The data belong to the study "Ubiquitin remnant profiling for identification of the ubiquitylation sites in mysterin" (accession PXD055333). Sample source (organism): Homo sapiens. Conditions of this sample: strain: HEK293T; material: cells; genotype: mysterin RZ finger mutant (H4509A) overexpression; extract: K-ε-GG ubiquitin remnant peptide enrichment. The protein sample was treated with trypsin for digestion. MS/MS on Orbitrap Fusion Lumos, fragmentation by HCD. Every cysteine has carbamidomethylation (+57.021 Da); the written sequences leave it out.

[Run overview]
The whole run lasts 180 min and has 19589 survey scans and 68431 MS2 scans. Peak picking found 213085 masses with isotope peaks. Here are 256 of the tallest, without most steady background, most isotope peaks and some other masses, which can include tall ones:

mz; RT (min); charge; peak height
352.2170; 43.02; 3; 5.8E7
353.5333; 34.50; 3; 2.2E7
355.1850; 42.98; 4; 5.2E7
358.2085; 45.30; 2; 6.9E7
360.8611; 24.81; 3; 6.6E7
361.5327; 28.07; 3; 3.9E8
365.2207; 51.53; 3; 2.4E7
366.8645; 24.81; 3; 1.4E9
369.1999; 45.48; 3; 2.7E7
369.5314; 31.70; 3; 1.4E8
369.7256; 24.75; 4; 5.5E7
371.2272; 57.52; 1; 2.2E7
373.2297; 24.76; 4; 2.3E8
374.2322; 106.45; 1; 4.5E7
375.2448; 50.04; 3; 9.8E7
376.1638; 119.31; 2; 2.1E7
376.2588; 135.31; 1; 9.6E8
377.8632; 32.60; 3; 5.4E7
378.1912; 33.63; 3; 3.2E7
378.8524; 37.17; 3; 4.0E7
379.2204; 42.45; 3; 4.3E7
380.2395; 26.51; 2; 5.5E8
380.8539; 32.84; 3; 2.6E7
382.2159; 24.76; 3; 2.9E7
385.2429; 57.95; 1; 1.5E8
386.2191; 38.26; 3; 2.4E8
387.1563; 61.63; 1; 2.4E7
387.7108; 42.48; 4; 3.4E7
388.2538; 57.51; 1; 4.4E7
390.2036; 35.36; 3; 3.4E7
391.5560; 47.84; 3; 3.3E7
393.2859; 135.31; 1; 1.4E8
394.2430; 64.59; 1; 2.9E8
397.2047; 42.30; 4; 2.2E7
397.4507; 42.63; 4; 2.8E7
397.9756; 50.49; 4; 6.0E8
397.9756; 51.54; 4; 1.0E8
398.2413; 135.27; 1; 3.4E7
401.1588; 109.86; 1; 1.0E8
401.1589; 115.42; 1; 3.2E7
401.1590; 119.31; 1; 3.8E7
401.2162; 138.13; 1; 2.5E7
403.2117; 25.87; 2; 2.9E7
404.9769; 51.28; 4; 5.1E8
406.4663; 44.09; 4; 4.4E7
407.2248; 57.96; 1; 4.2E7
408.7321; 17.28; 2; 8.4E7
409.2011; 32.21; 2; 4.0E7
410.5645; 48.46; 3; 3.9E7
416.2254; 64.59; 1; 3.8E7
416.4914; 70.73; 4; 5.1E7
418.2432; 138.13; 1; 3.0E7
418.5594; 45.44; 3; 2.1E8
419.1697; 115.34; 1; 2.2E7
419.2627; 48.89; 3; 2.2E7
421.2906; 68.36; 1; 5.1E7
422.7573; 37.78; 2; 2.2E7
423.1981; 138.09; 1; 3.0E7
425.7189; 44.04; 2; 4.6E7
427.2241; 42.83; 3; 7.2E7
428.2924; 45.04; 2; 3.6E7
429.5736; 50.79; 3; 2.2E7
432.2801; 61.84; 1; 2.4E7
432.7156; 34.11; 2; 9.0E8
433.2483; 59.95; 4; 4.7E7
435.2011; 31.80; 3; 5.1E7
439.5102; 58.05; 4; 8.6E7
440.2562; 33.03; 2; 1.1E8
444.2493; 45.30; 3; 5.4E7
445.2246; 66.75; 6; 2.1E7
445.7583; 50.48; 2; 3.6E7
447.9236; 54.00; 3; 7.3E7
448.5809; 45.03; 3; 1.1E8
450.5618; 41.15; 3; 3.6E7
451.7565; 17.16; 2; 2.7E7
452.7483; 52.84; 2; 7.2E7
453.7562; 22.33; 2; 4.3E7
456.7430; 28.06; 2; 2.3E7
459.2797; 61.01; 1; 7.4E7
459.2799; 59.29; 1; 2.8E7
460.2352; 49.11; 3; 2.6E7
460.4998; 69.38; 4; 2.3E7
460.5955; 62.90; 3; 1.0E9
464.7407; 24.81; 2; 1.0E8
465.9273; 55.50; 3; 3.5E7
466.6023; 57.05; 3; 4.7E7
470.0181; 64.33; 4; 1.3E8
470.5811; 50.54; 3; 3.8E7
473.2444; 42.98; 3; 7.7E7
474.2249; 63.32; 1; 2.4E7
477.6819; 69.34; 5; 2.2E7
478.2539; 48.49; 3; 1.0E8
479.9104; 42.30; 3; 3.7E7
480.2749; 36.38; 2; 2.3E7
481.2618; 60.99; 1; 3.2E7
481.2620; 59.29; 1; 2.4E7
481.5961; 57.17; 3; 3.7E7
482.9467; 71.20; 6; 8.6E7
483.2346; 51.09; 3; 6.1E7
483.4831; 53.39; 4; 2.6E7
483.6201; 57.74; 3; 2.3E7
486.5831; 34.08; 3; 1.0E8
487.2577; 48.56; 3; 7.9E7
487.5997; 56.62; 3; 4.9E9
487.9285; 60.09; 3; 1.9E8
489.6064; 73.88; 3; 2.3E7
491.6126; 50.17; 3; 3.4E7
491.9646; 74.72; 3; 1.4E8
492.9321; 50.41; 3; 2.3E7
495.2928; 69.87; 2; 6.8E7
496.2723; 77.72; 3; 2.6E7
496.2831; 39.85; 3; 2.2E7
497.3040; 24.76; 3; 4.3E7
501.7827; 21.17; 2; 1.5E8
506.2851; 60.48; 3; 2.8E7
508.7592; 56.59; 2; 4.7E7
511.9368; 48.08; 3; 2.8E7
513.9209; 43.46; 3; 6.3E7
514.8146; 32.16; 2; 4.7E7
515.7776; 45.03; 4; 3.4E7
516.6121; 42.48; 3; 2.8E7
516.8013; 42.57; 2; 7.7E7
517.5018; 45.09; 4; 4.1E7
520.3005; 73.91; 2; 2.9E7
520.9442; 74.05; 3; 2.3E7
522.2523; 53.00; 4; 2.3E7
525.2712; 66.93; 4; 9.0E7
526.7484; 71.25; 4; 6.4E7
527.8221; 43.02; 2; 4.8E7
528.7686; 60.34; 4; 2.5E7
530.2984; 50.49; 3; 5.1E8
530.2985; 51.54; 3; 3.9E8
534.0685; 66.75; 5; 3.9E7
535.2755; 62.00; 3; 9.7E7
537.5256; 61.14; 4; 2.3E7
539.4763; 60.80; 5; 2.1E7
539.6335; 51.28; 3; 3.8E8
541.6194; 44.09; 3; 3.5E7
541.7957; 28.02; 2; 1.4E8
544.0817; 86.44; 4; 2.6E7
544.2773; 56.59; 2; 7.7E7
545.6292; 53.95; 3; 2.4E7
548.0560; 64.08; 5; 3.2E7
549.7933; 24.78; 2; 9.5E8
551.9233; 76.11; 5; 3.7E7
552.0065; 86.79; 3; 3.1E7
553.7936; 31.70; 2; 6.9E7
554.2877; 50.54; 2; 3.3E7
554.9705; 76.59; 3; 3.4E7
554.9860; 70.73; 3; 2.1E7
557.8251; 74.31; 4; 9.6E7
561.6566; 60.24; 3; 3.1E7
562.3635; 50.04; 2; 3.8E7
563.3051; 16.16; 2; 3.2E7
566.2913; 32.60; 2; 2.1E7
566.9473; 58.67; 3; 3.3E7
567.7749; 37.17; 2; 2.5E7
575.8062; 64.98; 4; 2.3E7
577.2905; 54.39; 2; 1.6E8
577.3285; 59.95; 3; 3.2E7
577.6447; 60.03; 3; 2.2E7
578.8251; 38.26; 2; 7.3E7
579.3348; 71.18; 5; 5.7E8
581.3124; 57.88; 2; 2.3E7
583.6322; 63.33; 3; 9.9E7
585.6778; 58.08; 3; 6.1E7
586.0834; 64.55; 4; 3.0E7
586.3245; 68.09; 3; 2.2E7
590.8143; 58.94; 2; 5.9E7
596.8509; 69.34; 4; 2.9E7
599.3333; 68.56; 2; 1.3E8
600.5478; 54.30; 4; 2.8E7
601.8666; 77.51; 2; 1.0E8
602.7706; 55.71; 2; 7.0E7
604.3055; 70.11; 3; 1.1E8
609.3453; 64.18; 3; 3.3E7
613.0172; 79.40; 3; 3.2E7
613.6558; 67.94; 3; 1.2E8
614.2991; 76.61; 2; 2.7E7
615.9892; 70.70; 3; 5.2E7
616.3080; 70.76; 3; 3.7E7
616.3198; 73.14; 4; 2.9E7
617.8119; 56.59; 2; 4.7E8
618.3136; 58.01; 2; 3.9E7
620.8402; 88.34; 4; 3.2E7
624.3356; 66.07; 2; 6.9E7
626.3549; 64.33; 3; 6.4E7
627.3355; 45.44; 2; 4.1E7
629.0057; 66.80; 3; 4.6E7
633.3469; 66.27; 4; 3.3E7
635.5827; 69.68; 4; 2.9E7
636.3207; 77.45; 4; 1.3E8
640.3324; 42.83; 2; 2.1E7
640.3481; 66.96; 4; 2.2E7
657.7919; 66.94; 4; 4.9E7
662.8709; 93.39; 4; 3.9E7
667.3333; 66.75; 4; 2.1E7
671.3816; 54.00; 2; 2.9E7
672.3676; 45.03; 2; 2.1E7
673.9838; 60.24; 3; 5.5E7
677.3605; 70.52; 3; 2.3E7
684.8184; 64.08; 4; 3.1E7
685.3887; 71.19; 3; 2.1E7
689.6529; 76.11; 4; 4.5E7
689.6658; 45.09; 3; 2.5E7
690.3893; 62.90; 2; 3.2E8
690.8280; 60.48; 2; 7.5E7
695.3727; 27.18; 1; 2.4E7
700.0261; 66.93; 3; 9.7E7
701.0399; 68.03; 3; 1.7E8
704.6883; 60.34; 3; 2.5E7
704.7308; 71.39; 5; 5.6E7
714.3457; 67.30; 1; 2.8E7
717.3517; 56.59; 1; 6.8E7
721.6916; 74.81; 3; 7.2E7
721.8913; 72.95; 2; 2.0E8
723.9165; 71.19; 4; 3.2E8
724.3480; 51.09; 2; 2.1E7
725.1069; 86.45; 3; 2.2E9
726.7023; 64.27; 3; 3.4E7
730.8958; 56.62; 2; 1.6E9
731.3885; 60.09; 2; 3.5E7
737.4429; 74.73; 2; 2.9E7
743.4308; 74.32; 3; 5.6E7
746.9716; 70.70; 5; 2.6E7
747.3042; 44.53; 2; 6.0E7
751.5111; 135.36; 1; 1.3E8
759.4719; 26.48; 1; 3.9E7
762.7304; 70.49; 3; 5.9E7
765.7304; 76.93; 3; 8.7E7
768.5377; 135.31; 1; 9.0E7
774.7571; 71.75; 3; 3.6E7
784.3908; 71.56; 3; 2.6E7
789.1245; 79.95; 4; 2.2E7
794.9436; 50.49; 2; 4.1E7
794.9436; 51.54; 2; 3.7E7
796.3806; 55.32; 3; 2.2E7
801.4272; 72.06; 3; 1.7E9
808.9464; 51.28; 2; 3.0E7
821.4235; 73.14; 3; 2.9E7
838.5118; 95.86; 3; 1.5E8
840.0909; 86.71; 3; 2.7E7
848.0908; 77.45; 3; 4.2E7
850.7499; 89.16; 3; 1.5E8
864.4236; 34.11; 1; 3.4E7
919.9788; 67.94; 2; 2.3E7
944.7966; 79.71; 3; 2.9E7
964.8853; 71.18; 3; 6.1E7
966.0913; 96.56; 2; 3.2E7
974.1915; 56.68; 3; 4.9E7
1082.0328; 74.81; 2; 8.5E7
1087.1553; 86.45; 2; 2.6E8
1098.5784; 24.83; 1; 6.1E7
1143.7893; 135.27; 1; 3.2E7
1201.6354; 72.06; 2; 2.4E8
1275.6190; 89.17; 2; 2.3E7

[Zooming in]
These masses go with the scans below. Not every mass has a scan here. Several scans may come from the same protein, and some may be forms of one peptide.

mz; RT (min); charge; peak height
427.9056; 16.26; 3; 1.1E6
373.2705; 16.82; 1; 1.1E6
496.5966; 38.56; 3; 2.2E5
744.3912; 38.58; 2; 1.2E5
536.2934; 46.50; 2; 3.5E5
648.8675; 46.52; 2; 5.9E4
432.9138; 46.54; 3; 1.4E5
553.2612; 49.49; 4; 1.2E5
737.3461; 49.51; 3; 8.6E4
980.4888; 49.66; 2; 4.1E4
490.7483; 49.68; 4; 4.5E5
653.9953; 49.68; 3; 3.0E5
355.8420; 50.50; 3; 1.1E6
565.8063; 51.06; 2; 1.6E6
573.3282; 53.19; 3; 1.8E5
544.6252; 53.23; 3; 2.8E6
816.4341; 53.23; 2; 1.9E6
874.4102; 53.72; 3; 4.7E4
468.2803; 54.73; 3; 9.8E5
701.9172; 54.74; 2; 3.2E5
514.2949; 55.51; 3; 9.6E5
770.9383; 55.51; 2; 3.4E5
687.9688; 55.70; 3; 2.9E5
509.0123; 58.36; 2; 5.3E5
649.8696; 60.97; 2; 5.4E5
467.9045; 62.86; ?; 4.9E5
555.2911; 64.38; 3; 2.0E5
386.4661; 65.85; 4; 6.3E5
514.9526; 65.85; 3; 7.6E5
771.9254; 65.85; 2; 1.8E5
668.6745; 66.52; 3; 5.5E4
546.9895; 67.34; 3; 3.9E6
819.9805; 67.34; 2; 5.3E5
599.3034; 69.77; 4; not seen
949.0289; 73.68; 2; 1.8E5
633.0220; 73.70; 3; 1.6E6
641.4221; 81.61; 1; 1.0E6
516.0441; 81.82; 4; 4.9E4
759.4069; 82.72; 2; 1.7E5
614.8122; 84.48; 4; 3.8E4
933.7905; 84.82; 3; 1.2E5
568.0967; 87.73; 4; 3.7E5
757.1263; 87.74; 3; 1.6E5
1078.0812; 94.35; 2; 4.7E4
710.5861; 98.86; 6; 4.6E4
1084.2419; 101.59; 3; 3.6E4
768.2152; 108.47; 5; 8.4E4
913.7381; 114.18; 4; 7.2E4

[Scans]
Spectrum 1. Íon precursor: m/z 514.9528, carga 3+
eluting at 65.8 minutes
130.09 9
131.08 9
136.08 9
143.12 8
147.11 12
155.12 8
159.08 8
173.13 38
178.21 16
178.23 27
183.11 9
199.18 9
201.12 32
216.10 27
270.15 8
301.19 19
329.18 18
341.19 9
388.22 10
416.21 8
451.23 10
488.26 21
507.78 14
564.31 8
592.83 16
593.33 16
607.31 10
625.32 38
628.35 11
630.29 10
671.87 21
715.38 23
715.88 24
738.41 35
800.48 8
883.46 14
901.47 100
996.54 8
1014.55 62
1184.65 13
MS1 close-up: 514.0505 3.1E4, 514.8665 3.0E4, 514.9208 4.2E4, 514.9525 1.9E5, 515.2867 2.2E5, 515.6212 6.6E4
Marked peaks: 147.11 [y1]; 341.19 [y3]; 488.26 [y4]; 625.32 [y5]; 738.41 [y6]; 901.47 [y7]; 451.23 [y7++]; 1014.55 [y8]; 507.78 [y8++]; 564.31 [y9++]; 1184.65 [y10]; 592.83 [y10++]; 628.35 [y11++]; 671.87 [y12++]; 715.38 [y13++]; 201.12 [b2]; 416.21 [b5]; 130.09 [y1-NH3]; 183.11 [b2-H2O]; 270.15 [b3-H2O]; 173.13 [a2]; 388.22 [a5]; 131.08 [internal SA-CO]; 159.08 [internal SA]; 216.10 [internal SAG]; 329.18 [internal SAGL]; 136.08 [imm(Y)]; 593.33 [y10++ iso1]; 715.88 [y13++ iso1]
Candidate: LSSAGLIYLHFGHK
Confidence in the match: 99%
From: MYG1 exonuclease (MYG1, Q9HB07)

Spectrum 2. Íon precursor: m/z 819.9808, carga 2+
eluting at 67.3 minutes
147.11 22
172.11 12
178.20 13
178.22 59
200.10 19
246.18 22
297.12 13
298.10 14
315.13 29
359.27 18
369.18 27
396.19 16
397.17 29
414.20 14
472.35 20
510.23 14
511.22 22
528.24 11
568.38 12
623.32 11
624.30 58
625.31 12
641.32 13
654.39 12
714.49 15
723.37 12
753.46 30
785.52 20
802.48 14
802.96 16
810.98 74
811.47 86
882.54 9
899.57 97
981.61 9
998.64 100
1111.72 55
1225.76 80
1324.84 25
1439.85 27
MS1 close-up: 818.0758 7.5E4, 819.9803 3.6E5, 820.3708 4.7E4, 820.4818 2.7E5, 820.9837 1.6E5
Marked peaks: 147.11 [y1]; 246.18 [y2]; 359.27 [y3]; 472.35 [y4]; 714.49 [y5]; 785.52 [y6]; 899.57 [y7]; 998.64 [y8]; 1111.72 [y9]; 1225.76 [y10]; 1324.84 [y11]; 1439.85 [y12]; 200.10 [b2]; 315.13 [b3]; 414.20 [b4]; 528.24 [b5]; 641.32 [b6]; 882.54 [y7-NH3]; 981.61 [y8-NH3]; 297.12 [b3-H2O]; 298.10 [b3-NH3]; 396.19 [b4-H2O]; 397.17 [b4-NH3]; 510.23 [b5-H2O]; 511.22 [b5-NH3]; 623.32 [b6-H2O]; 624.30 [b6-NH3]; 723.37 [b7-NH3]; 172.11 [a2]; 810.98 [precursor-H2O++]; 811.47 [precursor-NH3++]; 568.38 [internal K[GG]LLV]
Candidate: QADVNLVNAK[GG]LLVK
Confidence in the match: 99%
From: D-3-phosphoglycerate dehydrogenase (PHGDH, O43175)

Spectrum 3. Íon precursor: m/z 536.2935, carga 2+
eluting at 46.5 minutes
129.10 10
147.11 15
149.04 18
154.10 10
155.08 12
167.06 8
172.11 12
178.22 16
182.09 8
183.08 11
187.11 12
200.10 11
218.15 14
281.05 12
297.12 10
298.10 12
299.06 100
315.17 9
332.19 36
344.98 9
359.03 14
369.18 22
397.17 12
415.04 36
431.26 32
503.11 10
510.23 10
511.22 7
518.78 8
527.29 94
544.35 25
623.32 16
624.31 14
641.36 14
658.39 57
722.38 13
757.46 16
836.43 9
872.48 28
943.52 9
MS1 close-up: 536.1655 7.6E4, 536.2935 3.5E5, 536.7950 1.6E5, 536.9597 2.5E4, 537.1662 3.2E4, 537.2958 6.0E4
Compared with scan 2, this peptide measures about 567.37 Da lighter. The peaks in common include that scan's b2 and y1. Shifted by that mass: that scan's y6 to 218.15 (y2 here), y7 to 332.19 (y3 here), y8 to 431.26 (y4 here), y9 to 544.35 (y5 here), y10 to 658.39 (y6 here).
Marked peaks: 147.11 [y1]; 218.15 [y2]; 332.19 [y3]; 431.26 [y4]; 544.35 [y5]; 658.39 [y6]; 757.46 [y7]; 872.48 [y8]; 943.52 [y9]; 200.10 [b2]; 129.10 [y1-H2O]; 315.17 [y3-NH3]; 641.36 [y6-NH3]; 182.09 [b2-H2O]; 183.08 [b2-NH3]; 297.12 [b3-H2O]; 298.10 [b3-NH3]; 397.17 [b4-NH3]; 510.23 [b5-H2O]; 511.22 [b5-NH3]; 623.32 [b6-H2O]; 722.38 [b7-H2O]; 836.43 [b8-H2O]; 172.11 [a2]; 527.29 [precursor-H2O++]
Candidate: QADVNLVNAK
Confidence in the match: 99%
From: D-3-phosphoglycerate dehydrogenase (PHGDH, O43175)

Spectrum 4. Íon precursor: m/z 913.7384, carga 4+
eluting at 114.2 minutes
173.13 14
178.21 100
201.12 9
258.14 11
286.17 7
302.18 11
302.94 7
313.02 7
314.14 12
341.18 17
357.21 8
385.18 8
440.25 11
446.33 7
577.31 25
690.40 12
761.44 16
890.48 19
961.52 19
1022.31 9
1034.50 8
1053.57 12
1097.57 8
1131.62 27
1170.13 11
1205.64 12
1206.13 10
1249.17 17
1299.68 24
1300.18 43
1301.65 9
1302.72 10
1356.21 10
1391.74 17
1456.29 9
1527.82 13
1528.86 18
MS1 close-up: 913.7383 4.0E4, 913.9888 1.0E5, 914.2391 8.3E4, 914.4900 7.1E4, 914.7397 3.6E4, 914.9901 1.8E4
Marked peaks: 577.31 [y5]; 690.40 [y6]; 761.44 [y7]; 890.48 [y8]; 961.52 [y9]; 1131.62 [y11]; 1527.82 [y14]; 1170.13 [y20++]; 1205.64 [y21++]; 1249.17 [y22++]; 1299.68 [y23++]; 1356.21 [y24++]; 1391.74 [y25++]; 201.12 [b2]; 302.18 [b3]; 341.18 [b4-H2O]; 440.25 [b5-H2O]; 173.13 [a2]; 258.14 [internal TGV]; 1300.18 [y23++ iso1]
Candidate: SLTGVVNAQALTSAFSPHTK[GG]PWIGLAEALGTLMR
Confidence in the match: 90%
From: D-3-phosphoglycerate dehydrogenase (PHGDH, O43175)

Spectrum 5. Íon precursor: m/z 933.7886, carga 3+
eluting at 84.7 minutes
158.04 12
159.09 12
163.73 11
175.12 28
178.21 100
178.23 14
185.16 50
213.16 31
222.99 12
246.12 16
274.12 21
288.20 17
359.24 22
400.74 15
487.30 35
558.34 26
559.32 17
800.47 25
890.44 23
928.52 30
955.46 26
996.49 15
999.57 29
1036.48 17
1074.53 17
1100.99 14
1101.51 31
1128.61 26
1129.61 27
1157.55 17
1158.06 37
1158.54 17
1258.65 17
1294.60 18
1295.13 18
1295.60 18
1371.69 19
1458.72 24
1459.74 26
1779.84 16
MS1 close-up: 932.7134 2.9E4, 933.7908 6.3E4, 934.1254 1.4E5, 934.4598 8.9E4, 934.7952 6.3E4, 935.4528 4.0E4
Marked peaks: 175.12 [y1]; 288.20 [y2]; 359.24 [y3]; 487.30 [y4]; 558.34 [y5]; 800.47 [y6]; 400.74 [y6++]; 928.52 [y7]; 999.57 [y8]; 1128.61 [y9]; 1371.69 [y11]; 1458.72 [y12]; 1779.84 [y15]; 890.44 [y15++]; 1036.48 [y17++]; 1100.99 [y18++]; 1157.55 [y19++]; 213.16 [b2]; 185.16 [a2]; 246.12 [internal SW-CO]; 274.12 [internal SW]; 159.09 [imm(W)]; 1129.61 [y9 iso1]; 1158.06 [y19++ iso1]; 1459.74 [y12 iso1]
Candidate: IVSWLEYESSFSNEEAQK[GG]AQALR
Confidence in the match: 99%
From: Peptidyl-prolyl cis-trans isomerase FKBP4 (FKBP4, Q02790)

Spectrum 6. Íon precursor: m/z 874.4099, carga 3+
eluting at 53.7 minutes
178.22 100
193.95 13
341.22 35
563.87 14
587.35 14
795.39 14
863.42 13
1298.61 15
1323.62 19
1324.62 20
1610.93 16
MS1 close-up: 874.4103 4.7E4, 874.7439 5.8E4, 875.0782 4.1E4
Marked peaks: 341.22 [y3]; 863.42 [y9]; 1323.62 [y13]; 795.39 [b7]; 1298.61 [b10]; 1324.62 [y13 iso1]
Candidate: VGEVCHITCK[GG]PEYAYGSAGSPPK
Confidence in the match: 60%
From: Peptidyl-prolyl cis-trans isomerase FKBP4 (FKBP4, Q02790), if the peptide is right

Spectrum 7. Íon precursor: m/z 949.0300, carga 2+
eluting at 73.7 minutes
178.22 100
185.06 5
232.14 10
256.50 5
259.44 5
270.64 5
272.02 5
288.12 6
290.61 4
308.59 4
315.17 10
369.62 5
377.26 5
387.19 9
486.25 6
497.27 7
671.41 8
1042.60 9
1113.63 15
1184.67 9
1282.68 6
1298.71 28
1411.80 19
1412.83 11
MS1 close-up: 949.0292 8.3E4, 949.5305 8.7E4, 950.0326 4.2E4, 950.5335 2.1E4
Marked peaks: 232.14 [y2]; 671.41 [y6]; 1042.60 [y8]; 1113.63 [y9]; 1184.67 [y10]; 1298.71 [y11]; 1411.80 [y12]; 387.19 [b4]; 486.25 [b5]; 288.12 [internal TAD]
Candidate: VTADVINAAEK[GG]LQVVGR
Confidence in the match: 99%
From: D-3-phosphoglycerate dehydrogenase (PHGDH, O43175)

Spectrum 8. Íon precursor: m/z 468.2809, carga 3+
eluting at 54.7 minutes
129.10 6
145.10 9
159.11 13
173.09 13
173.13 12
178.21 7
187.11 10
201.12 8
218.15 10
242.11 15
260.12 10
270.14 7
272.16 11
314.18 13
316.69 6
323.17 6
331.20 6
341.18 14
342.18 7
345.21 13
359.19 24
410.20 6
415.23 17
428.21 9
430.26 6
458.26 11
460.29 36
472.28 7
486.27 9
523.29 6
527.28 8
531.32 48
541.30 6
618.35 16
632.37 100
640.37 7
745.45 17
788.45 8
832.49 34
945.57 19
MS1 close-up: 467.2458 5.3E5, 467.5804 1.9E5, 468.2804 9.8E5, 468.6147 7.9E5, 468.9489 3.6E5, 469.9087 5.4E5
Marked peaks: 218.15 [y2]; 460.29 [y3]; 531.32 [y4]; 632.37 [y5]; 316.69 [y5++]; 745.45 [y6]; 832.49 [y7]; 945.57 [y8]; 187.11 [b2]; 359.19 [b4]; 458.26 [b5]; 129.10 [y1-H2O]; 201.12 [y2-NH3]; 270.14 [b3-H2O]; 341.18 [b4-H2O]; 640.37 [b7-H2O]; 159.11 [a2]; 331.20 [a4]; 430.26 [a5]; 145.10 [internal TA-CO]; 173.09 [internal TA]; 242.11 [internal STA-H2O]; 260.12 [internal STA]; 272.16 [internal TAV]; 314.18 [internal AK[GG]]; 415.23 [internal TAK[GG]]; 486.27 [internal TAK[GG]A]
Candidate: VSTAVLSITAK[GG]AK
Confidence in the match: 99%
From: 26S proteasome non-ATPase regulatory subunit 1 (PSMD1, Q99460)

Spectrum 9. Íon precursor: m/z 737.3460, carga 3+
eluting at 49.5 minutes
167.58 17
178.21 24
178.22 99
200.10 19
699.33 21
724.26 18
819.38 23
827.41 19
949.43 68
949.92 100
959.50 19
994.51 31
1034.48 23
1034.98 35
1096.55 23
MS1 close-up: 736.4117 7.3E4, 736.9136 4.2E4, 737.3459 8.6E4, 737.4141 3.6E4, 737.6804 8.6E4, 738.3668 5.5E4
Marked peaks: 959.50 [y7]; 1096.55 [y8]; 827.41 [y12++]; 949.43 [y14++]; 1034.48 [y16++]; 200.10 [b3]; 949.92 [y14++ iso1]; 1034.98 [y16++ iso1]
Candidate: AAGIDEQENWHEGK[GG]ENIR
Confidence in the match: 90%
From: Cytosol aminopeptidase (LAP3, P28838)

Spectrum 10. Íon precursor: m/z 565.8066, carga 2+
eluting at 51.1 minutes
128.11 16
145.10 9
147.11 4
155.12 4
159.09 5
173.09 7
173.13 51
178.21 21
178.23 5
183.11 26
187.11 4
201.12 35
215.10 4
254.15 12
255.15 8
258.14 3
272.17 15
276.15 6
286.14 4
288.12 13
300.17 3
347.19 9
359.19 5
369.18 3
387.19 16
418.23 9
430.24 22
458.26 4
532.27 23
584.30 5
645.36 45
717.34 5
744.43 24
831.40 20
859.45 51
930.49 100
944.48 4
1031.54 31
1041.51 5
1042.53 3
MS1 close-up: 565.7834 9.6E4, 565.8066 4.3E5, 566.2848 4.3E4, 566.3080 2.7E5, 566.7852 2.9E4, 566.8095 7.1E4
Compared with scan 7, the neutral mass is about 766.45 Da lighter. Shared peaks include that scan's b4. Moved by the same mass: scan 7's y8 to 276.15 (y2 here), y9 to 347.19 (y3 here), y10 to 418.23 (y4 here), y11 to 532.27 (y5 here), y12 to 645.36 (y6 here).
Marked peaks: 147.11 [y1]; 276.15 [y2]; 347.19 [y3]; 418.23 [y4]; 532.27 [y5]; 645.36 [y6]; 744.43 [y7]; 859.45 [y8]; 930.49 [y9]; 1031.54 [y10]; 201.12 [b2]; 387.19 [b4]; 258.14 [y2-H2O]; 183.11 [b2-H2O]; 254.15 [b3-H2O]; 369.18 [b4-H2O]; 173.13 [a2]; 359.19 [a4]; 145.10 [internal TA-CO]; 173.09 [internal TA]; 187.11 [internal DV-CO]; 215.10 [internal DV]; 286.14 [internal ADV]; 288.12 [internal TAD]
Candidate: VTADVINAAEK
Confidence in the match: 99%
From: D-3-phosphoglycerate dehydrogenase (PHGDH, O43175)

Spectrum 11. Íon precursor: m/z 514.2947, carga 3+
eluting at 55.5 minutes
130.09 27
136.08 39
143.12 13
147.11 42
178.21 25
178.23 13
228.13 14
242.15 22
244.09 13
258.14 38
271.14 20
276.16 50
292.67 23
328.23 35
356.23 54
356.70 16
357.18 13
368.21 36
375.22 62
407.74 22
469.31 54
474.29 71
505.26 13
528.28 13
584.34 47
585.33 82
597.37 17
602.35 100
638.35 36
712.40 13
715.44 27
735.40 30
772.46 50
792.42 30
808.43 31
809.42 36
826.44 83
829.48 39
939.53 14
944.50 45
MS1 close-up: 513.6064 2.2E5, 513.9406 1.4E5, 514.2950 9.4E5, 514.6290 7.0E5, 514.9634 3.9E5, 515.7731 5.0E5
Marked peaks: 147.11 [y1]; 276.16 [y2]; 375.22 [y3]; 474.29 [y4]; 602.35 [y5]; 715.44 [y6]; 772.46 [y7]; 829.48 [y8]; 944.50 [y9]; 356.23 [b2]; 469.31 [b3]; 597.37 [b4]; 712.40 [b5]; 356.70 [b5++]; 826.44 [b7]; 939.53 [b8]; 130.09 [y1-NH3]; 258.14 [y2-H2O]; 584.34 [y5-H2O]; 585.33 [y5-NH3]; 292.67 [y5-H2O++]; 808.43 [b7-H2O]; 809.42 [b7-NH3]; 328.23 [a2]; 228.13 [internal QV]; 242.15 [internal LQ]; 244.09 [internal QD]; 357.18 [internal LQD]
Candidate: K[GG]ILQDGGLQVVEK
Confidence in the match: 99%
From: D-3-phosphoglycerate dehydrogenase (PHGDH, O43175)

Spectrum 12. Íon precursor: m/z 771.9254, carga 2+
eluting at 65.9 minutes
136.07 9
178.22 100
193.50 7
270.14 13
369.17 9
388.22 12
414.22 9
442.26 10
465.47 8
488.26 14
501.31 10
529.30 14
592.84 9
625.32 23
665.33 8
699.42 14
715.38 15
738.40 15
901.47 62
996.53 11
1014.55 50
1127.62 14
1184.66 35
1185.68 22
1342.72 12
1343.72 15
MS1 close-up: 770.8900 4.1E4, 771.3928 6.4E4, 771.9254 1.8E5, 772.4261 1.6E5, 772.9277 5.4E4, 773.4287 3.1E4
Same neutral mass as scan 1, in a different charge state and at about the same time. The peaks in common include that scan's y4, y5, y6, y7, y8, y10, y10++ and y13++.
Marked peaks: 488.26 [y4]; 625.32 [y5]; 738.40 [y6]; 901.47 [y7]; 1014.55 [y8]; 1127.62 [y9]; 1184.66 [y10]; 592.84 [y10++]; 1342.72 [y12]; 715.38 [y13++]; 529.30 [b6]; 270.14 [b3-H2O]; 501.31 [a6]; 136.07 [imm(Y)]; 1343.72 [y12 iso1]
Candidate: LSSAGLIYLHFGHK
Confidence in the match: 99%
From: MYG1 exonuclease (MYG1, Q9HB07)

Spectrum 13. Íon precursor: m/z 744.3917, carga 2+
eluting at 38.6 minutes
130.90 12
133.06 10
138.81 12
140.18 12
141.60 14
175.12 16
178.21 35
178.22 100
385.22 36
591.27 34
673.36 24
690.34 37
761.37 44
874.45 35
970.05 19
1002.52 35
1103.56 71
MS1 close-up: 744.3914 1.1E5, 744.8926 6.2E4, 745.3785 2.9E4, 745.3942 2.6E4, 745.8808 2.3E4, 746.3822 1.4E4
Marked peaks: 175.12 [y1]; 591.27 [y4]; 690.34 [y5]; 761.37 [y6]; 874.45 [y7]; 1002.52 [y8]; 1103.56 [y9]; 673.36 [y10++]; 385.22 [b3]
Candidate: AAK[GG]TQLAVCQQR
Confidence in the match: 99%
From: Peptidyl-prolyl cis-trans isomerase FKBP4 (FKBP4, Q02790)

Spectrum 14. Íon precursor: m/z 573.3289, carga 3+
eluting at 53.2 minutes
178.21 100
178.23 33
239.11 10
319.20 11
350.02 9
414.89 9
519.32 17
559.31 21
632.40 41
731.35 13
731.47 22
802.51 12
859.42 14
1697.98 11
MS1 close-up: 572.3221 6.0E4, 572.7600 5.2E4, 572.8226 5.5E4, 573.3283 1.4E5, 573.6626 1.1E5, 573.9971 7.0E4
Marked peaks: 319.20 [y3]; 519.32 [y5]; 632.40 [y6]; 731.47 [y7]; 802.51 [y8]
Candidate: EK[GG]EKVSTAVLSITAK
Confidence in the match: 45%
Could also be: EKEK[GG]VSTAVLSITAK (45%)
From: 26S proteasome non-ATPase regulatory subunit 1 (PSMD1, Q99460)

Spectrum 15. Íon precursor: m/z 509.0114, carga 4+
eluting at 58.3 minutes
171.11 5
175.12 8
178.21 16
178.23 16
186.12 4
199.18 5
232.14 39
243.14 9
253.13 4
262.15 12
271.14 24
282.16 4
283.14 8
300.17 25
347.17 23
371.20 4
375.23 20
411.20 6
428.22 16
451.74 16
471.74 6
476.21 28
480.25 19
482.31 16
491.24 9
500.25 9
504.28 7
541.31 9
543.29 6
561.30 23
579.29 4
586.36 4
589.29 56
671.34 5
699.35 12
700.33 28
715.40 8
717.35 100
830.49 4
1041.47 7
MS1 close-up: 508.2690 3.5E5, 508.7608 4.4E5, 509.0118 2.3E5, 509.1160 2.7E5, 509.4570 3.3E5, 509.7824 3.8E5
Marked peaks: 175.12 [y1]; 262.15 [y2]; 375.23 [y3]; 504.28 [y4]; 561.30 [y5]; 171.11 [b2]; 491.24 [b12+++]; 543.29 [y5-H2O]
Candidate: AVIK[GG]AQHPDYSFGELSR selected as M+1
Confidence in the match: 90%
From: Protein polybromo-1 (PBRM1, Q86U86)

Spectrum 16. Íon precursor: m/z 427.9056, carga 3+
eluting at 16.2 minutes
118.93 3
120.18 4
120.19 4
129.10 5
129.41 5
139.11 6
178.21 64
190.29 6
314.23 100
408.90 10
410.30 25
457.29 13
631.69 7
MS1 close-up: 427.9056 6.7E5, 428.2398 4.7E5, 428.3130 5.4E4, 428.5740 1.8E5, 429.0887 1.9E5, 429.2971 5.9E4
Marked peaks: none made
Candidate: no confident match

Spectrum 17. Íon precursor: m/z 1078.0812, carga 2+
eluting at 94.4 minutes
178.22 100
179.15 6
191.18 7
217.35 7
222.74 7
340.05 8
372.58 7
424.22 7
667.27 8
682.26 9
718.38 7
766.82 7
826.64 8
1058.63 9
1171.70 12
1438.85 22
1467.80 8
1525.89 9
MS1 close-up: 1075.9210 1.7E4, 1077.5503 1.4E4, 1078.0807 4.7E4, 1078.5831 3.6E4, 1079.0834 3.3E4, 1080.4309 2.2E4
Marked peaks: 1058.63 [y9]; 1171.70 [y10]; 1438.85 [y13]; 1525.89 [y14]
Candidate: NAGNCLSPAVIVGLLK[GG]EASK
Confidence in the match: 50%
Could also be: NAGNCLSPAVIVGLLKEASK[GG] (10%)
From: D-3-phosphoglycerate dehydrogenase (PHGDH, O43175), if the peptide is right

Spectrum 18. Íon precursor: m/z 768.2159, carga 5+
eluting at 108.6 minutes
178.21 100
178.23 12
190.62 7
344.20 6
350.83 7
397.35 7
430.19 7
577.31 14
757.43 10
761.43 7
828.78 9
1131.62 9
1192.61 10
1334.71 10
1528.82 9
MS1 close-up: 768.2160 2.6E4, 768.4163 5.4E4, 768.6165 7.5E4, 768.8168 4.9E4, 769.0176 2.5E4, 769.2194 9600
Marked peaks: 577.31 [y5]; 761.43 [y7]; 1131.62 [y11]; 828.78 [y23+++]; 1334.71 [y25++]; 757.43 [b7]
Candidate: GK[GG]SLTGVVNAQALTSAFSPHTKPWIGLAEALGTLMR
Confidence in the match: 45%
Could also be: GKSLTGVVNAQALTSAFSPHTK[GG]PWIGLAEALGTLMR (10%)
From: D-3-phosphoglycerate dehydrogenase (PHGDH, O43175), if the peptide is right

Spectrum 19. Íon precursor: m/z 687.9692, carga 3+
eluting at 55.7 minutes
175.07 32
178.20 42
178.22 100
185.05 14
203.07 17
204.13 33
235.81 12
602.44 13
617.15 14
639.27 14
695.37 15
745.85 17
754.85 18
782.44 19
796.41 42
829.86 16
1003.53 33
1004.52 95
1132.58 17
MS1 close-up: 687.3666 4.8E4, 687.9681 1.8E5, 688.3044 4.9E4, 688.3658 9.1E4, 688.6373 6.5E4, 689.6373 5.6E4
Marked peaks: 204.13 [y2]; 695.37 [y7]; 796.41 [y8]; 203.07 [b2]; 754.85 [y13-H2O++]; 185.05 [b2-H2O]; 175.07 [a2]
Candidate: DSDSMETEEK[GG]TSSAFVGK
Confidence in the match: 60%
From: 26S proteasome non-ATPase regulatory subunit 1 (PSMD1, Q99460), if the peptide is right

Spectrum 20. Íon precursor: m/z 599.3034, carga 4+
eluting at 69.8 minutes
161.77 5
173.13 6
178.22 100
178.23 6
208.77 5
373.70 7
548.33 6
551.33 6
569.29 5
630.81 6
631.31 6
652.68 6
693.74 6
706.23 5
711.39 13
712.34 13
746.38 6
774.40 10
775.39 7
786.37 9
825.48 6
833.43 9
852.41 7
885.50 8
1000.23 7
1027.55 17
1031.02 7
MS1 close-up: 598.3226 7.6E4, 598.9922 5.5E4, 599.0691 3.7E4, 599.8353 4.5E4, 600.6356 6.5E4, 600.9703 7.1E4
Marked peaks: 885.50 [y6]; 630.81 [y9++]; 712.34 [y10++]; 548.33 [b5]; 711.39 [b6]; 631.31 [y9++ iso1]
Candidate: THPVLYLFYEDMKENPK[GG]R
Confidence in the match: 50%
Could also be: THPVLYLFYEDMK[GG]ENPKR (40%)
From: Sulfotransferase 1A1 (SULT1A1, P50225) (or a close relative)

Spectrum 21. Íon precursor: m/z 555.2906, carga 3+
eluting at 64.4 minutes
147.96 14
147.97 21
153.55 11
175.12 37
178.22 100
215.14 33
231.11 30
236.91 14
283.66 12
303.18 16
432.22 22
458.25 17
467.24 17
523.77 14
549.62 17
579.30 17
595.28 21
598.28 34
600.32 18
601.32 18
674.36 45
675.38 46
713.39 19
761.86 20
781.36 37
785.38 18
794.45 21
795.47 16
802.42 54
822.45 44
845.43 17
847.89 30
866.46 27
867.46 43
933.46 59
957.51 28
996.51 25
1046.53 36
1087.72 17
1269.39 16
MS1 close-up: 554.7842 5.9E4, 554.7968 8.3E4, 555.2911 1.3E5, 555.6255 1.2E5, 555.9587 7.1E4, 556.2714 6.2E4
Marked peaks: 175.12 [y1]; 303.18 [y2]; 432.22 [y3]; 674.36 [y4]; 802.42 [y5]; 933.46 [y6]; 1046.53 [y7]; 523.77 [y7++]; 713.39 [b6-H2O]; 845.43 [b7-NH3]
Candidate: QFLTQLMQK[GG]EQR
Confidence in the match: 99%
From: Splicing factor 3A subunit 1 (SF3A1, Q15459)

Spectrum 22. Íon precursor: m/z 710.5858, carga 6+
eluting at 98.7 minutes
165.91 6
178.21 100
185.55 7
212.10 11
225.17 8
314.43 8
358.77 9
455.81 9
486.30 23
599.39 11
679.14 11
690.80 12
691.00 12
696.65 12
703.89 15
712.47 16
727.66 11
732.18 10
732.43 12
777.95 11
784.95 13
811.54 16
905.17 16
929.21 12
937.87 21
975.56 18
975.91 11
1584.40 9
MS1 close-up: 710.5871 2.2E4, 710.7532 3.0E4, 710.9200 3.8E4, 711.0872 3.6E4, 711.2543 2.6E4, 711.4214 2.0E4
Marked peaks: none made
Candidate: no confident match

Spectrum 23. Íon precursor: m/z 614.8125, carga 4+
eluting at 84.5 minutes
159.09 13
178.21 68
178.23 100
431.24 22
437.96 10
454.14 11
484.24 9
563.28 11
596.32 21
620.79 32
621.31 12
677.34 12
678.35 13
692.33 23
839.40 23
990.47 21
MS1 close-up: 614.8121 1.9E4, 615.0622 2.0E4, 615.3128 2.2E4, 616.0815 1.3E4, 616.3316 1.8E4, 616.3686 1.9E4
Marked peaks: 692.33 [y6]; 839.40 [y7]; 484.24 [y8++]; 563.28 [y10++]; 620.79 [y11++]; 677.34 [y12++]; 990.47 [b8]; 159.09 [imm(W)]
Candidate: VFVHYTGWLLDGTKFDSSLDR
Confidence in the match: 90%
From: Peptidyl-prolyl cis-trans isomerase FKBP4 (FKBP4, Q02790)

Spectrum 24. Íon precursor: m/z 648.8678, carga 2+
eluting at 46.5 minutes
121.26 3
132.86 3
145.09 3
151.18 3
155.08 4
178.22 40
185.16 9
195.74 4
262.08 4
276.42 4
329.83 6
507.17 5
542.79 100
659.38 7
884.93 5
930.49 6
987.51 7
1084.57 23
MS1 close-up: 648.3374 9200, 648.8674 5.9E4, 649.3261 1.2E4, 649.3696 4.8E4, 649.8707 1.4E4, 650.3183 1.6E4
Marked peaks: 659.38 [y4]; 930.49 [y7]; 987.51 [y8]; 1084.57 [y9]; 542.79 [y9++]; 185.16 [a2]; 155.08 [internal PG]
Candidate: VIPGAAEK[GG]IER
Confidence in the match: 90%
From: Septin-2 (SEPTIN2, Q15019)

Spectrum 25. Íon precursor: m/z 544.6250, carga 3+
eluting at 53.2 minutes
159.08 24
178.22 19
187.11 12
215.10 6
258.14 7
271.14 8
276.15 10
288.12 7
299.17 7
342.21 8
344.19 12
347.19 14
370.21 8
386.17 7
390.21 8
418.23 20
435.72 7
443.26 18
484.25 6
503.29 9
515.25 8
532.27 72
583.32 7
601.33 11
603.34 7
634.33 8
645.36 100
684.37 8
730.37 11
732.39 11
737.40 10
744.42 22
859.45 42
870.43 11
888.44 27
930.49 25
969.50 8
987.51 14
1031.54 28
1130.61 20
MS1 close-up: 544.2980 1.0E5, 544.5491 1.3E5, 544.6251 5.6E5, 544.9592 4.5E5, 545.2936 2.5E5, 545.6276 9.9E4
Relative to scan 10, this peptide measures about 501.25 Da heavier. The peaks in common include that scan's y3, y4, y5, y6, y7, y8, y9 and y10. Moved by the same mass: that scan's b4 to 888.44 (b8 here).
Marked peaks: 276.15 [y2]; 347.19 [y3]; 418.23 [y4]; 532.27 [y5]; 645.36 [y6]; 744.42 [y7]; 859.45 [y8]; 930.49 [y9]; 1031.54 [y10]; 1130.61 [y11]; 737.40 [y13++]; 159.08 [b2]; 601.33 [b5]; 888.44 [b8]; 987.51 [b9]; 258.14 [y2-H2O]; 515.25 [y5-NH3]; 484.25 [b4-H2O]; 583.32 [b5-H2O]; 684.37 [b6-H2O]; 870.43 [b8-H2O]; 435.72 [b8-H2O++]; 969.50 [b9-H2O]; 634.33 [b12-H2O++]; 187.11 [internal DV-CO]; 215.10 [internal DV]; 288.12 [internal TAD]; 299.17 [internal INA]; 342.21 [internal K[GG]V]; 344.19 [internal TK[GG]]; 370.21 [internal INAA]; 386.17 [internal NAAE]; 443.26 [internal TK[GG]V]
Candidate: SATK[GG]VTADVINAAEK
Confidence in the match: 99%
From: D-3-phosphoglycerate dehydrogenase (PHGDH, O43175)

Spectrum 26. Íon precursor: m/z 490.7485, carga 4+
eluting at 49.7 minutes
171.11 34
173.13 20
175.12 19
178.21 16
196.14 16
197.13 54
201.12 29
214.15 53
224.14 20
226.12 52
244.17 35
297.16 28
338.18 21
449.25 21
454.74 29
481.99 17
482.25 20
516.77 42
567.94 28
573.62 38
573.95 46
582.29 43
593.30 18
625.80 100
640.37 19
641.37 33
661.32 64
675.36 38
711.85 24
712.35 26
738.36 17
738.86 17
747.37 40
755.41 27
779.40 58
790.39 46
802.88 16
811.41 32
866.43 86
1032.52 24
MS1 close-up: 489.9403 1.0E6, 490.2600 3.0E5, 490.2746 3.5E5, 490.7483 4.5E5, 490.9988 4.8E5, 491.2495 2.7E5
Marked peaks: 175.12 [y1]; 675.36 [y5]; 338.18 [y5++]; 790.39 [y6]; 1032.52 [y7]; 516.77 [y7++]; 582.29 [y8++]; 625.80 [y9++]; 661.32 [y10++]; 711.85 [y11++]; 747.37 [y12++]; 573.62 [y14+++]; 738.36 [y12-H2O++]; 738.86 [y12-NH3++]; 802.88 [y13-NH3++]; 224.14 [b2-H2O]; 449.25 [b4-H2O]; 214.15 [a2]; 226.12 [internal PQ]; 297.16 [internal PQA]; 573.95 [y14+++ iso1]; 712.35 [y11++ iso1]
Candidate: QIPQATASMK[GG]DGKWER
Confidence in the match: 99%
From: D-3-phosphoglycerate dehydrogenase (PHGDH, O43175)

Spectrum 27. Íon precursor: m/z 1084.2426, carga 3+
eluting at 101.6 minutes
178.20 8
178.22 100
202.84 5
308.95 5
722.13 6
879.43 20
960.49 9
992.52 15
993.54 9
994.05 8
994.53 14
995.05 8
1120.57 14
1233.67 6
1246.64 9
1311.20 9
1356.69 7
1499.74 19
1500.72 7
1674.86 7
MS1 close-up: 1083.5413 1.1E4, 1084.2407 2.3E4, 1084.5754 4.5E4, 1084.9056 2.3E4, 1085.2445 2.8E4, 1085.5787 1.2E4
Marked peaks: 879.43 [y8]; 992.52 [y9]; 1120.57 [y10]; 1233.67 [y11]; 1674.86 [y15]; 994.05 [y18++]; 1246.64 [b9-H2O]
Candidate: QLFK[GG]ELYIDPSKVDNLLQLGFTAQEAR
Confidence in the match: 45%
Could also be: QLFKELYIDPSK[GG]VDNLLQLGFTAQEAR (15%)
From: NEDD8 ultimate buster 1 (NUB1, Q9Y5A7), if the peptide is right

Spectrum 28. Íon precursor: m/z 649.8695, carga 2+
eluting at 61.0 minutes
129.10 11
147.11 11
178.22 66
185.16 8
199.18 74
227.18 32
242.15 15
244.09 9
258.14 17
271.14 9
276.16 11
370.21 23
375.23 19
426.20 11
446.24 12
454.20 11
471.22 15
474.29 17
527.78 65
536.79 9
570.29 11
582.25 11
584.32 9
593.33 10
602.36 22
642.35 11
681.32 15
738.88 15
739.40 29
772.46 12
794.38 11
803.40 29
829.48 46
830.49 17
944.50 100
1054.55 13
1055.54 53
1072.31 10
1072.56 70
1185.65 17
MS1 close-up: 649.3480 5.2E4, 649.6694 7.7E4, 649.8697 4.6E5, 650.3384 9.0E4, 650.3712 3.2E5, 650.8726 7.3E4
Compared with scan 11, the neutral mass is about 242.14 Da lighter. The peaks in common include that scan's y1, y2, y3, y4, y5, y7, y8 and y9. Moved by the same mass: scan 11's b3 to 227.18 (b2 here).
Marked peaks: 147.11 [y1]; 276.16 [y2]; 375.23 [y3]; 474.29 [y4]; 602.36 [y5]; 772.46 [y7]; 829.48 [y8]; 944.50 [y9]; 1072.56 [y10]; 536.79 [y10++]; 1185.65 [y11]; 593.33 [y11++]; 227.18 [b2]; 129.10 [y1-H2O]; 258.14 [y2-H2O]; 1054.55 [y10-H2O]; 1055.54 [y10-NH3]; 527.78 [y10-H2O++]; 584.32 [y11-H2O++]; 199.18 [a2]; 242.15 [internal LQ]; 244.09 [internal QD]
Candidate: ILQDGGLQVVEK
Confidence in the match: 99%
From: D-3-phosphoglycerate dehydrogenase (PHGDH, O43175)

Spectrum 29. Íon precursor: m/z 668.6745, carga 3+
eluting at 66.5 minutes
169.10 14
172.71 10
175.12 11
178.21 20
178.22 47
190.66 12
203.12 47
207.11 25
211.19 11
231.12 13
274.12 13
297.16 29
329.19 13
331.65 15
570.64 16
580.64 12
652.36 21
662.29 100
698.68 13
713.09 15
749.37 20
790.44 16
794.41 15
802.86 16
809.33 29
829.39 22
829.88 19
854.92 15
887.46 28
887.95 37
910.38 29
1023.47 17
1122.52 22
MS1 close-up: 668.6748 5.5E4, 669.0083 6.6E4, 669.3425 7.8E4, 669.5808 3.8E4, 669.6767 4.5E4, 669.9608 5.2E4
Marked peaks: 175.12 [y1]; 662.29 [y5]; 331.65 [y5++]; 809.33 [y6]; 910.38 [y7]; 1023.47 [y8]; 1122.52 [y9]; 887.46 [y14++]; 231.12 [b2]; 274.12 [y4-H2O++]; 794.41 [y12-H2O++]; 203.12 [a2]; 169.10 [internal PA]; 297.16 [internal PAQ]; 887.95 [y14++ iso1]
Candidate: VMPAQLK[GG]VLTM[Oxidation]PETCR
Confidence in the match: 90%
From: 26S proteasome non-ATPase regulatory subunit 1 (PSMD1, Q99460)

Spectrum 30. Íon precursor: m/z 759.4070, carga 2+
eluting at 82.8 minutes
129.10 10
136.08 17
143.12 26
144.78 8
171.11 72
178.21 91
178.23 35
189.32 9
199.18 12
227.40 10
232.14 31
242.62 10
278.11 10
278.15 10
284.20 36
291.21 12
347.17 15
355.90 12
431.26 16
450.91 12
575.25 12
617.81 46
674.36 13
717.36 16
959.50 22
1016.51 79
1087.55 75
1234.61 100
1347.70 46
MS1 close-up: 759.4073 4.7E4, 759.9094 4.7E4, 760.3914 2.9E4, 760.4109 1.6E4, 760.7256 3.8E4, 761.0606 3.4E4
Marked peaks: none made
Candidate: unassigned

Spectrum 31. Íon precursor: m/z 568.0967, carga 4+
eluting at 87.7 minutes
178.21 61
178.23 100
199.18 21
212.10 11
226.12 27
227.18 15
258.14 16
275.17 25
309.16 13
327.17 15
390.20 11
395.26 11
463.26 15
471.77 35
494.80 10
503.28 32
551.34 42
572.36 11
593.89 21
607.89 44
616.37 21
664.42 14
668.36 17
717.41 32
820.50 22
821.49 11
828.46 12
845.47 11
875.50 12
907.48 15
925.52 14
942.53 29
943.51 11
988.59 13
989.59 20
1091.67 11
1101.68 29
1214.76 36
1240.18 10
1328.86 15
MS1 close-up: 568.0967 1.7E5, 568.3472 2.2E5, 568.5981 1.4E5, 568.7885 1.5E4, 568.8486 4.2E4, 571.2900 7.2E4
Marked peaks: 275.17 [y2]; 390.20 [y3]; 503.28 [y4]; 616.37 [y5]; 717.41 [y6]; 845.47 [y7]; 942.53 [y8]; 471.77 [y8++]; 227.18 [b2]; 820.50 [b6]; 1101.68 [b9]; 551.34 [b9++]; 1214.76 [b10]; 607.89 [b10++]; 664.42 [b11++]; 258.14 [y2-NH3]; 828.46 [y7-NH3]; 463.26 [y8-NH3++]; 989.59 [b17-NH3++]; 199.18 [a2]; 226.12 [internal PQ]; 309.16 [internal PQT-H2O]; 327.17 [internal PQT]; 395.26 [internal LPLA]; 668.36 [internal PQTLLD]
Candidate: LLK[GG]THLPLALLPQTLLDQK
Confidence in the match: 98%
From: Sulfotransferase 1A1 (SULT1A1, P50225) (or a close relative)

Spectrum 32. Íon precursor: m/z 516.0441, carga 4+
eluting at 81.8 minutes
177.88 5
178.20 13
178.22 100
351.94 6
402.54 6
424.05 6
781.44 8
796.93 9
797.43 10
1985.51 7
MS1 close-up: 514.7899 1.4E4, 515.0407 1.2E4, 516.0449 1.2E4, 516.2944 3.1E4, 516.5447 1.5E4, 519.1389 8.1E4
Marked peaks: 781.44 [y6]; 796.93 [y12++]; 797.43 [y12++ iso1]
Candidate: IILEPMDLK[GG]IIEHNIR
Confidence in the match: 60%
From: Protein polybromo-1 (PBRM1, Q86U86), if the peptide is right

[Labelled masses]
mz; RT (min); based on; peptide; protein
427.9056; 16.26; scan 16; unlabelled; -
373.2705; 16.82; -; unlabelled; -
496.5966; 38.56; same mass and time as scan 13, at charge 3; AAK[GG]TQLAVCQQR; FKBP4
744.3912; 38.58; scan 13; AAK[GG]TQLAVCQQR; FKBP4
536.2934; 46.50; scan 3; QADVNLVNAK; PHGDH
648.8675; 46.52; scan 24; VIPGAAEK[GG]IER; SEPTIN2
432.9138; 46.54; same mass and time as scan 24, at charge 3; VIPGAAEK[GG]IER; SEPTIN2
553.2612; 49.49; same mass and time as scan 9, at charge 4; AAGIDEQENWHEGK[GG]ENIR; LAP3
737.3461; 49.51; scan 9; AAGIDEQENWHEGK[GG]ENIR; LAP3
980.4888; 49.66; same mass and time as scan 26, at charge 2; QIPQATASMK[GG]DGKWER; PHGDH
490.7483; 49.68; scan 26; QIPQATASMK[GG]DGKWER; PHGDH
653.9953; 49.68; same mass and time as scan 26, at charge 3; QIPQATASMK[GG]DGKWER; PHGDH
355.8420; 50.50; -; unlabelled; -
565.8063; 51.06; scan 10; VTADVINAAEK; PHGDH
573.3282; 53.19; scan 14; EK[GG]EKVSTAVLSITAK (site uncertain); PSMD1
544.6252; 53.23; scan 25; SATK[GG]VTADVINAAEK; PHGDH
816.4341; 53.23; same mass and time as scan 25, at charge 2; SATK[GG]VTADVINAAEK; PHGDH
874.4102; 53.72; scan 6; VGEVCHITCK[GG]PEYAYGSAGSPPK (uncertain); FKBP4, if the peptide is right
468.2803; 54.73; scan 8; VSTAVLSITAK[GG]AK; PSMD1
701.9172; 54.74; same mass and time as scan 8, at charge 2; VSTAVLSITAK[GG]AK; PSMD1
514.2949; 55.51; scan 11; K[GG]ILQDGGLQVVEK; PHGDH
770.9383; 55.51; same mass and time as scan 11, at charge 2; K[GG]ILQDGGLQVVEK; PHGDH
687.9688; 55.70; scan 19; DSDSMETEEK[GG]TSSAFVGK (uncertain); PSMD1, if the peptide is right
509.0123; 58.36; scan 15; AVIK[GG]AQHPDYSFGELSR selected as M+1; PBRM1
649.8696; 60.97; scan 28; ILQDGGLQVVEK; PHGDH
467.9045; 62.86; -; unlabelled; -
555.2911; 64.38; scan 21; QFLTQLMQK[GG]EQR; SF3A1
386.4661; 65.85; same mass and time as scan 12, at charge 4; LSSAGLIYLHFGHK; MYG1
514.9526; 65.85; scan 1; LSSAGLIYLHFGHK; MYG1
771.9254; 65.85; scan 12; LSSAGLIYLHFGHK; MYG1
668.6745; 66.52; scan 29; VMPAQLK[GG]VLTM[Oxidation]PETCR; PSMD1
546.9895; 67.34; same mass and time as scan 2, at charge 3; QADVNLVNAK[GG]LLVK; PHGDH
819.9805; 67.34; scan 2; QADVNLVNAK[GG]LLVK; PHGDH
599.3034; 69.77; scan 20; THPVLYLFYEDMKENPK[GG]R (site uncertain); SULT1A1 (or a close relative)
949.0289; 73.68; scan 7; VTADVINAAEK[GG]LQVVGR; PHGDH
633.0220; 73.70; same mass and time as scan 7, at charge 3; VTADVINAAEK[GG]LQVVGR; PHGDH
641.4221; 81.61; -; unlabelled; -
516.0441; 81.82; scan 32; IILEPMDLK[GG]IIEHNIR (uncertain); PBRM1, if the peptide is right
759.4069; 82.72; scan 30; unlabelled; -
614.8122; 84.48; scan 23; VFVHYTGWLLDGTKFDSSLDR; FKBP4
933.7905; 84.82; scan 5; IVSWLEYESSFSNEEAQK[GG]AQALR; FKBP4
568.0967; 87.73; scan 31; LLK[GG]THLPLALLPQTLLDQK; SULT1A1 (or a close relative)
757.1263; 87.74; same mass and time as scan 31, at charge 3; LLK[GG]THLPLALLPQTLLDQK; SULT1A1 (or a close relative)
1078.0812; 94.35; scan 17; NAGNCLSPAVIVGLLK[GG]EASK (uncertain); PHGDH, if the peptide is right
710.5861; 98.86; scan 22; unlabelled; -
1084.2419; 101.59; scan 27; QLFK[GG]ELYIDPSKVDNLLQLGFTAQEAR (only a guess); NUB1, if the peptide is right
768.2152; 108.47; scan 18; GK[GG]SLTGVVNAQALTSAFSPHTKPWIGLAEALGTLMR (only a guess); PHGDH, if the peptide is right
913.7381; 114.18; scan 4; SLTGVVNAQALTSAFSPHTK[GG]PWIGLAEALGTLMR; PHGDH

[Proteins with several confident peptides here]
- Scans 2, 3, 4, 7, 10, 11, 25, 26 and 28: 9 peptides of D-3-phosphoglycerate dehydrogenase (PHGDH, O43175). These scans cover residues 21-33, 55-75, 120-135, 311-344 and 385-398 of its 533 residues. Scans 17 and 18 may belong here too.
- Scans 5, 13 and 23: 3 peptides of Peptidyl-prolyl cis-trans isomerase FKBP4 (FKBP4, Q02790). These scans cover residues 53-73, 296-318 and 388-399 of its 459 residues. Scan 6 may belong here too.
- Scans 8, 14 and 29: 3 peptides of 26S proteasome non-ATPase regulatory subunit 1 (PSMD1, Q99460). These scans cover residues 824-840 and 884-899 of its 953 residues. Scan 19 may belong here too.
- Scans 20 and 31: 2 peptides of Sulfotransferase 1A1 (SULT1A1, P50225). These scans cover residues 104-122 and 185-202 of its 295 residues. Each could also come from a close relative.